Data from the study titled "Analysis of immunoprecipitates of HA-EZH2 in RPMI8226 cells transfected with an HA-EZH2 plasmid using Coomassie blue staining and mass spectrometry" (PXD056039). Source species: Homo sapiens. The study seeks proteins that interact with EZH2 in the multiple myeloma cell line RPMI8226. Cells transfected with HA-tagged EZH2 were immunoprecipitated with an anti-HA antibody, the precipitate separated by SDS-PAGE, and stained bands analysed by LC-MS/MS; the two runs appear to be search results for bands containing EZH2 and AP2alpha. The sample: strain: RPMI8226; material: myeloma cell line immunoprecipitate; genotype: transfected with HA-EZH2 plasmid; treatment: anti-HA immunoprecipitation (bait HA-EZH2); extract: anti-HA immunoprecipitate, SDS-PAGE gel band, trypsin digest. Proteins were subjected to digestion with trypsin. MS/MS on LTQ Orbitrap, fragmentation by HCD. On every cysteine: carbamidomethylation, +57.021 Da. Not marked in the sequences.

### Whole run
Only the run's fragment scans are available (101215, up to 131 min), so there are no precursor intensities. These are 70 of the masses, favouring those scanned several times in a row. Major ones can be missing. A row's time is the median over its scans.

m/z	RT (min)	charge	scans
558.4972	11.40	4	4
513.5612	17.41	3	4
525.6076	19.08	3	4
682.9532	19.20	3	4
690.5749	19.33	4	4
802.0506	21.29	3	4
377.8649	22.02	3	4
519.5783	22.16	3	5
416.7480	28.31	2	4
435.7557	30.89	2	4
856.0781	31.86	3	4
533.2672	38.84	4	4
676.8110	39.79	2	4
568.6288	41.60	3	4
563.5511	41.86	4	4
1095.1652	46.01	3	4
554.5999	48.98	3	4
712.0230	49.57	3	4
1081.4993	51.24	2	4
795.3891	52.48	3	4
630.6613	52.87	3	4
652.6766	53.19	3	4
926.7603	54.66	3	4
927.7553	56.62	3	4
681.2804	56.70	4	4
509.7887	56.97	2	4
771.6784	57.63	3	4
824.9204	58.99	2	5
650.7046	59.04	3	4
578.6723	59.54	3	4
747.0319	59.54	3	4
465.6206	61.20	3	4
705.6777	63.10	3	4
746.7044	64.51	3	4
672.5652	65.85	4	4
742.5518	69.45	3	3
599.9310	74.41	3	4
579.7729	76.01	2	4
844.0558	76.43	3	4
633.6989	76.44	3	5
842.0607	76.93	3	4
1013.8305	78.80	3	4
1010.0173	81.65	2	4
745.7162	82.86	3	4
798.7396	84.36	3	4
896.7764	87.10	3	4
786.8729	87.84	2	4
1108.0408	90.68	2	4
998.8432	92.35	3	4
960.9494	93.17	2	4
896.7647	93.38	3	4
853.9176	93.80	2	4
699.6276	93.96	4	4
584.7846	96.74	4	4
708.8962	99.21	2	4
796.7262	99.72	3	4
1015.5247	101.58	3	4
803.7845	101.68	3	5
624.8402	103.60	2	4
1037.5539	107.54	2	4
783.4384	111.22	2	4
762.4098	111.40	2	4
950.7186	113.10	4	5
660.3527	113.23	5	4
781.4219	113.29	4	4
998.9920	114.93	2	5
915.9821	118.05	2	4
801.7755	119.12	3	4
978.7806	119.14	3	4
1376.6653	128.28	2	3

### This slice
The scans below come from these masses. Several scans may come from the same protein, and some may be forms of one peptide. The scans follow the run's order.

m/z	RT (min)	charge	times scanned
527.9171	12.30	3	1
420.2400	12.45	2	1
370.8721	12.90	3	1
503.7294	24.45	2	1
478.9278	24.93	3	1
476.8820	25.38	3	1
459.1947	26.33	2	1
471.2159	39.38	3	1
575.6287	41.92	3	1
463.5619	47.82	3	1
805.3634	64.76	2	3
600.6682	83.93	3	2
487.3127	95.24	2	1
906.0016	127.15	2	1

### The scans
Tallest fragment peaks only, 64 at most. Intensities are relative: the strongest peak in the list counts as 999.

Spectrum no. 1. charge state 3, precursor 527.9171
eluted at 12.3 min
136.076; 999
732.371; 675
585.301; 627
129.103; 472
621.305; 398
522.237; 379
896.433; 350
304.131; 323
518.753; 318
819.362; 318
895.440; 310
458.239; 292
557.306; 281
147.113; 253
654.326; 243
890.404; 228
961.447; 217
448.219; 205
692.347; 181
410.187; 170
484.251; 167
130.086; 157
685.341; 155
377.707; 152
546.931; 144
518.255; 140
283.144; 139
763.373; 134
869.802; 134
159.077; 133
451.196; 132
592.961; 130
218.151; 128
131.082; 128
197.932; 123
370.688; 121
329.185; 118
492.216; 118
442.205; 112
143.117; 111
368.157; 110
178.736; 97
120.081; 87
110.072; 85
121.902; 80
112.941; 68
Likeliest peptide: LREADSM(+15.99)AAVAEM(+15.99)R
Assignment confidence: 0.90
What each peak is: 451.196 = y3+, 522.237 = y4+, 621.305 = y5+, 692.347 = y6+, 763.373 = y7+, 585.301 = b5+, 819.362 = b7+, 410.187 = b7++, 890.404 = b8+, 961.447 = b9+, 458.239 = y4-CH4SO+, 654.326 = b6-H2O+, 557.306 = a5+

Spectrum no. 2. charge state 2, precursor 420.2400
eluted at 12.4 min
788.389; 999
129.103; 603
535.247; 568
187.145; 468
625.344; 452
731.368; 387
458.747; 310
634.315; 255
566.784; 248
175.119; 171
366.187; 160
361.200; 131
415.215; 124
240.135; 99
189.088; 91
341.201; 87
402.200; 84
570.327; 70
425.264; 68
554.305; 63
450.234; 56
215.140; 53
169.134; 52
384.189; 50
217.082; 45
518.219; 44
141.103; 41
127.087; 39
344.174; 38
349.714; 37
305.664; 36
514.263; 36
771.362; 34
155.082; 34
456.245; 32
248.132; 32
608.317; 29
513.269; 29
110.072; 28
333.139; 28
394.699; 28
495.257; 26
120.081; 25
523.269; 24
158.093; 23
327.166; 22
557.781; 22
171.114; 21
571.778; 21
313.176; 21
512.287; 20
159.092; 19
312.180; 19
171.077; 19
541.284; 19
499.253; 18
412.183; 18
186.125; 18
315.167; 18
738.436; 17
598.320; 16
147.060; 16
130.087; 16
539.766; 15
Likeliest peptide: TIAELHR
Assignment confidence: 0.99
What each peak is: 175.119 = y1+, 312.180 = y2+, 425.264 = y3+, 554.305 = y4+, 625.344 = y5+, 313.176 = y5++, 738.436 = y6+, 215.140 = b2+, 415.215 = b4+, 158.093 = y1-NH3+, 608.317 = y5-NH3+, 361.200 = y6-NH3++, 187.145 = a2+, 110.072 = immonium H

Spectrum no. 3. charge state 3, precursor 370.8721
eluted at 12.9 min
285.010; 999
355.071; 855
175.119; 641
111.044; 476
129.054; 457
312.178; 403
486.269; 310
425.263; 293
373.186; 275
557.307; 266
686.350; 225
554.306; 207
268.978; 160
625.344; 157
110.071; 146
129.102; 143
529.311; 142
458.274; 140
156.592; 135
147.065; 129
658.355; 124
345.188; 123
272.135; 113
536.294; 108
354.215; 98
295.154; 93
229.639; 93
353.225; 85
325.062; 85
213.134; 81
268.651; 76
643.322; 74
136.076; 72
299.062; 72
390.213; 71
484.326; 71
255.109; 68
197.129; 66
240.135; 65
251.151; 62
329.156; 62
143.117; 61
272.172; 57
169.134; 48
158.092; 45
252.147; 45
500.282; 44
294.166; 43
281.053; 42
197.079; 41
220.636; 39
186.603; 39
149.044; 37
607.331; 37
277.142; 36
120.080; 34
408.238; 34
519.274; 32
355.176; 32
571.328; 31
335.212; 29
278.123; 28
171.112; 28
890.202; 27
Relative to scan 2, the neutral mass is about 271.13 Da heavier. The peaks in common include that scan's y1+, y2+, y3+, y4+ and y5+. Shifted by that mass: that scan's b2+ to 486.269 (b4+ here), b4+ to 686.350 (b6+ here).
Likeliest peptide: DRTIAELHR
Assignment confidence: 0.99
What each peak is: 175.119 = y1+, 312.178 = y2+, 156.592 = y2++, 425.263 = y3+, 213.134 = y3++, 554.306 = y4+, 625.344 = y5+, 272.135 = b2+, 373.186 = b3+, 486.269 = b4+, 557.307 = b5+, 686.350 = b6+, 158.092 = y1-NH3+, 294.166 = y2-H2O+, 295.154 = y2-NH3+, 408.238 = y3-NH3+, 536.294 = y4-H2O+, 268.651 = y4-H2O++, 607.331 = y5-H2O+, 255.109 = b2-NH3+, 355.176 = b3-H2O+, 345.188 = a3+, 458.274 = a4+, 529.311 = a5+, 658.355 = a6+, 251.151 = int(LH), 110.071 = immonium H

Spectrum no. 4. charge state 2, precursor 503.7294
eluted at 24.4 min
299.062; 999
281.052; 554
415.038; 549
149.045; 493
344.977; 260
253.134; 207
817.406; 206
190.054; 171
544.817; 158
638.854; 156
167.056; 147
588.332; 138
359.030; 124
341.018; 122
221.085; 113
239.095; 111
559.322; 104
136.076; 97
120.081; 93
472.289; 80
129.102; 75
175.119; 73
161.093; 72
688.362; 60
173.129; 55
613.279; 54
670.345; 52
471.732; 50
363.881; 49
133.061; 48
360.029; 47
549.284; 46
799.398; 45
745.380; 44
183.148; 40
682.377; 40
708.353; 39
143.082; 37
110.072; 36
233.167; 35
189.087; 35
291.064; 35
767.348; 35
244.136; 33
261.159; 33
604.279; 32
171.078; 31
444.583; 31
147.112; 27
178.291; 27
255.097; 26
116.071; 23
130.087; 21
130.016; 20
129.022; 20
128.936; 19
Likeliest peptide: (+42.01)-M(+15.99)EESPLSR
Assignment confidence: 0.90
What each peak is: 175.119 = y1+, 472.289 = y4+, 559.322 = y5+, 688.362 = y6+, 817.406 = y7+, 190.054 = b1+, 799.398 = y7-H2O+, 255.097 = b2-CH4SO+, 471.732 = parent-CH4SO++

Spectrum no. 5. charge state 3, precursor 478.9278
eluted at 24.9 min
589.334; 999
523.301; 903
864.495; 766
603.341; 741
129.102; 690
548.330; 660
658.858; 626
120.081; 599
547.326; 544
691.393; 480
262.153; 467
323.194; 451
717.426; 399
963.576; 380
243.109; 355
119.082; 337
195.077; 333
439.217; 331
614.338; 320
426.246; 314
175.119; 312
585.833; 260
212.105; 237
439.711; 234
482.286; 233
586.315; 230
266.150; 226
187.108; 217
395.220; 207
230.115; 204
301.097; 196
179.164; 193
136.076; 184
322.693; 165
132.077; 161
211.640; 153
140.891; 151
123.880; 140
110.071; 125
Likeliest peptide: TQNQVFKTELAR
Assignment confidence: 0.99
What each peak is: 175.119 = y1+, 589.334 = y5+, 717.426 = y6+, 864.495 = y7+, 963.576 = y8+, 482.286 = y8++, 603.341 = y10++, 230.115 = b2+, 658.858 = y11-NH3++, 212.105 = b2-H2O+, 586.315 = b10-H2O++, 120.081 = immonium F

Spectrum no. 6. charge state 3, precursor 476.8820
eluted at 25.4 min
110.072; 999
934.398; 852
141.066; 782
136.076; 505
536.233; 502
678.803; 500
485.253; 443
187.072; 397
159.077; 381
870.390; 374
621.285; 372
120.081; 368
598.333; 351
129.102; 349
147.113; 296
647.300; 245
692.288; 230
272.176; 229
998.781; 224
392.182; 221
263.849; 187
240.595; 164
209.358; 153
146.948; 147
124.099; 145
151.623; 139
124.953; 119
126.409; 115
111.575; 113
Likeliest peptide: ADGLHSEFM(+15.99)NYK at M+1
Assignment confidence: 0.85
What each peak is: 147.113 = y1+, 934.398 = y7+, 536.233 = y8++, 621.285 = y10++, 678.803 = y11++, 187.072 = b2+, 129.102 = y1-H2O+, 159.077 = a2+, 110.072 = immonium H, 120.081 = immonium F, 136.076 = immonium Y

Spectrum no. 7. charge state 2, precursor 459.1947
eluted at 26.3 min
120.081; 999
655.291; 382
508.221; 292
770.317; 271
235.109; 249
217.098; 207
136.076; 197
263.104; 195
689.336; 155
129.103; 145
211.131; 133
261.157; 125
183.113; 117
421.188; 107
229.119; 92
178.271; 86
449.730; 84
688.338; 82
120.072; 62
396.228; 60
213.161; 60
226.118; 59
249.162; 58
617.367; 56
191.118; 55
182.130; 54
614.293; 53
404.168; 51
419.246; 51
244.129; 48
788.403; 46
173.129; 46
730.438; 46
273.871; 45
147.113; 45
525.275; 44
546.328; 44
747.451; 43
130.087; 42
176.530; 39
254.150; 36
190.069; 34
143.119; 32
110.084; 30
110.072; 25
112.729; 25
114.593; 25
Likeliest peptide: FDFSCNK
Assignment confidence: 0.99
What each peak is: 147.113 = y1+, 261.157 = y2+, 421.188 = y3+, 508.221 = y4+, 655.291 = y5+, 770.317 = y6+, 263.104 = b2+, 129.103 = y1-H2O+, 130.087 = y1-NH3+, 244.129 = y2-NH3+, 235.109 = a2+, 120.081 = immonium F

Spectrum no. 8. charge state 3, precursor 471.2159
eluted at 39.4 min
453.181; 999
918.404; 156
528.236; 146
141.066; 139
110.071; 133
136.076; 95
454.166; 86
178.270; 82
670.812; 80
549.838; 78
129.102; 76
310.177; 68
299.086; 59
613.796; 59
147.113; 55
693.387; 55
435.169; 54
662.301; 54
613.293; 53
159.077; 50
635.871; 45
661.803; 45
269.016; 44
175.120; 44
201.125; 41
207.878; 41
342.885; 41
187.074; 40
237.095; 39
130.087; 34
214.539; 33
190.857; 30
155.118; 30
Likeliest peptide: ADGLHSEFMNYK
Assignment confidence: 0.99
What each peak is: 147.113 = y1+, 310.177 = y2+, 918.404 = y7+, 528.236 = y8++, 613.293 = y10++, 670.812 = y11++, 187.074 = b2+, 129.102 = y1-H2O+, 130.087 = y1-NH3+, 661.803 = y11-H2O++, 159.077 = a2+, 110.071 = immonium H, 136.076 = immonium Y, 613.796 = y10++ 13C, 662.301 = y11-H2O++ 13C

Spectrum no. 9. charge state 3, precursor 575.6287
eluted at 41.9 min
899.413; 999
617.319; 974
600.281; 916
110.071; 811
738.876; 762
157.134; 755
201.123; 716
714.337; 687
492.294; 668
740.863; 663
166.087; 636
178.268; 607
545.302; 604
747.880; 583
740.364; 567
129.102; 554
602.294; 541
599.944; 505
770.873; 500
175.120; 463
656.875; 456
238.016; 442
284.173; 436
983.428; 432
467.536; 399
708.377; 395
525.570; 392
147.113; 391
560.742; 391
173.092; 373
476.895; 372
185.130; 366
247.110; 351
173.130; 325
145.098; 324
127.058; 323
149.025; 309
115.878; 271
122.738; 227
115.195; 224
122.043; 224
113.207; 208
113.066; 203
Likeliest peptide: ALLSHDSGSDHLAFVR
Assignment confidence: 0.80
What each peak is: 175.120 = y1+, 492.294 = y4+, 602.294 = y11++, 714.337 = y13++, 770.873 = y14++, 185.130 = b2+, 983.428 = b10+, 157.134 = a2+, 110.071 = immonium H

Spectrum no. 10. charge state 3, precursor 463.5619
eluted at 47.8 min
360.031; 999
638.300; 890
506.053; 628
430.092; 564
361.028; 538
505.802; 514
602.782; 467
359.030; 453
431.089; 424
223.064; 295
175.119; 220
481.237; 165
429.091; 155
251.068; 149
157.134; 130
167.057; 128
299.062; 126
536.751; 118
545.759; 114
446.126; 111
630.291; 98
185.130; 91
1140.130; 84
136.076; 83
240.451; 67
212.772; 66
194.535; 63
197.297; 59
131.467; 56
Likeliest peptide: IANEWEEWRR
Assignment confidence: 0.99
What each peak is: 175.119 = y1+, 481.237 = y6++, 545.759 = y7++, 602.782 = y8++, 638.300 = y9++, 185.130 = b2+, 536.751 = y7-H2O++, 157.134 = a2+

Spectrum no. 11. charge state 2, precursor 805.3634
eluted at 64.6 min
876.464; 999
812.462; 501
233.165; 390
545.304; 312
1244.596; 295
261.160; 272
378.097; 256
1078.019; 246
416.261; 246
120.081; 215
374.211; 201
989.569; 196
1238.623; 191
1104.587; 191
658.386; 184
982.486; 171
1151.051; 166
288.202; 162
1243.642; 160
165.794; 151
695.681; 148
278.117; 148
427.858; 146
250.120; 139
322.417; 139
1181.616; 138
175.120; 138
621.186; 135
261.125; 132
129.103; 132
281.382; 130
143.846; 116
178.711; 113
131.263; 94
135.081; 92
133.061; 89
Likeliest peptide: DQDM(+15.99)DIAM(+15.99)IEQLR
Assignment confidence: 0.99
What each peak is: 175.120 = y1+, 288.202 = y2+, 416.261 = y3+, 545.304 = y4+, 658.386 = y5+, 876.464 = y7+, 1104.587 = y9+, 621.186 = b5+, 812.462 = y7-CH4SO+, 378.097 = int(DM(+15.99)D)

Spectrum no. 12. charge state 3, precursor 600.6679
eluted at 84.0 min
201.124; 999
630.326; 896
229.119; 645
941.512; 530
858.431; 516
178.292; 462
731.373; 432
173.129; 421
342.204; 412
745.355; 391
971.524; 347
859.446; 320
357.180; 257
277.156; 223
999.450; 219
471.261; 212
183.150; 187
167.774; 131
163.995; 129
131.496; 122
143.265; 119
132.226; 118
Likeliest peptide: LDQLIYIPLPDEKSR
Assignment confidence: 0.90
What each peak is: 731.373 = y6+, 941.512 = y8+, 471.261 = y8++, 229.119 = b2+, 357.180 = b3+, 201.124 = a2+

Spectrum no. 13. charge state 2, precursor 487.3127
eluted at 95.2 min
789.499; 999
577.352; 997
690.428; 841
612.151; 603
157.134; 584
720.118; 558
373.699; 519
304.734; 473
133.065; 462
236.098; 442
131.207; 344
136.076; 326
Likeliest peptide: AIVLAAIFR
Assignment confidence: 0.85
What each peak is: 577.352 = y5+, 690.428 = y6+, 789.499 = y7+, 157.134 = a2+

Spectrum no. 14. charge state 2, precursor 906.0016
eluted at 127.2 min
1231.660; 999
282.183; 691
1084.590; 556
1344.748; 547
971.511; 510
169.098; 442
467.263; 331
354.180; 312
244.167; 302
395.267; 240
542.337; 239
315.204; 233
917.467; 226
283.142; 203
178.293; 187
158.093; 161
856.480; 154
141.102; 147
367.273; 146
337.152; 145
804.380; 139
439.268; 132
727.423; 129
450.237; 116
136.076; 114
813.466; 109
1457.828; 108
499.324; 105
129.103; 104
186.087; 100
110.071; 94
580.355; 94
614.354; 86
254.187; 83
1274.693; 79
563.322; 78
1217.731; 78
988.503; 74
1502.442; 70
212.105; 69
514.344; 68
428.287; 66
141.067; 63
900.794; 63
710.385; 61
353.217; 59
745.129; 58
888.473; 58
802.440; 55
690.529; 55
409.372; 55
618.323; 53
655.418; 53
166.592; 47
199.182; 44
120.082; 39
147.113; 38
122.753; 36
Likeliest peptide: NAPAIIFIDELDAIAPK
Assignment confidence: 0.99
What each peak is: 147.113 = y1+, 244.167 = y2+, 315.204 = y3+, 428.287 = y4+, 499.324 = y5+, 614.354 = y6+, 856.480 = y8+, 971.511 = y9+, 1084.590 = y10+, 1231.660 = y11+, 1344.748 = y12+, 1457.828 = y13+, 813.466 = y15++, 186.087 = b2+, 283.142 = b3+, 354.180 = b4+, 467.263 = b5+, 580.355 = b6+, 727.423 = b7+, 129.103 = y1-H2O+, 337.152 = b4-NH3+, 450.237 = b5-NH3+, 563.322 = b6-NH3+, 710.385 = b7-NH3+, 158.093 = a2+, 439.268 = a5+, 141.102 = int(AP-CO), 169.098 = int(AP), 282.183 = int(PAI), 395.267 = int(PAII), 542.337 = int(PAIIF), 655.418 = int(PAIIFI), 120.082 = immonium F

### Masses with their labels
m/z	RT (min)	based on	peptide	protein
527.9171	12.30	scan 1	LREADSM(+15.99)AAVAEM(+15.99)R	EVI5L
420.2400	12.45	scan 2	TIAELHR	CALCOCO1 (or a close relative)
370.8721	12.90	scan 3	DRTIAELHR	CALCOCO1
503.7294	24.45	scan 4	(+42.01)-M(+15.99)EESPLSR	CALCOCO1
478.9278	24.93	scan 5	TQNQVFKTELAR	CALCOCO1
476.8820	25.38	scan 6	ADGLHSEFM(+15.99)NYK at M+1	LRCH1
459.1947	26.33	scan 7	FDFSCNK	LRCH1
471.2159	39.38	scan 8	ADGLHSEFMNYK	LRCH1
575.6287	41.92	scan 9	ALLSHDSGSDHLAFVR (uncertain)	DHX30, if the peptide is right
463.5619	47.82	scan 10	IANEWEEWRR	EVI5L
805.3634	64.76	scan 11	DQDM(+15.99)DIAM(+15.99)IEQLR	LRCH1
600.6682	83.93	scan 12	LDQLIYIPLPDEKSR	VCP
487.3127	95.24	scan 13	AIVLAAIFR	DHX30
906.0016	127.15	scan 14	NAPAIIFIDELDAIAPK	VCP

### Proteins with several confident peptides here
- Scans 1 and 10: 2 peptides of EVI5-like protein (EVI5L, Q96CN4). These scans cover residues 93-102 and 648-661 of its 794 residues.
- Scans 2, 3, 4 and 5: 4 peptides of Calcium-binding and coiled-coil domain-containing protein 1 (CALCOCO1, Q9P1Z2). These scans cover residues 1-8, 374-382 and 445-456 of its 691 residues. 1 of the peptides could also come from a close relative.
- Scans 6, 7, 8 and 11: 3 peptides of Leucine-rich repeat and calponin homology domain-containing protein 1 (LRCH1, Q9Y2L9). These scans cover residues 238-244, 404-415 and 444-456 of its 728 residues.
- Scans 12 and 14: 2 peptides of Transitional endoplasmic reticulum ATPase (VCP, P55072). These scans cover residues 296-312 and 639-653 of its 806 residues.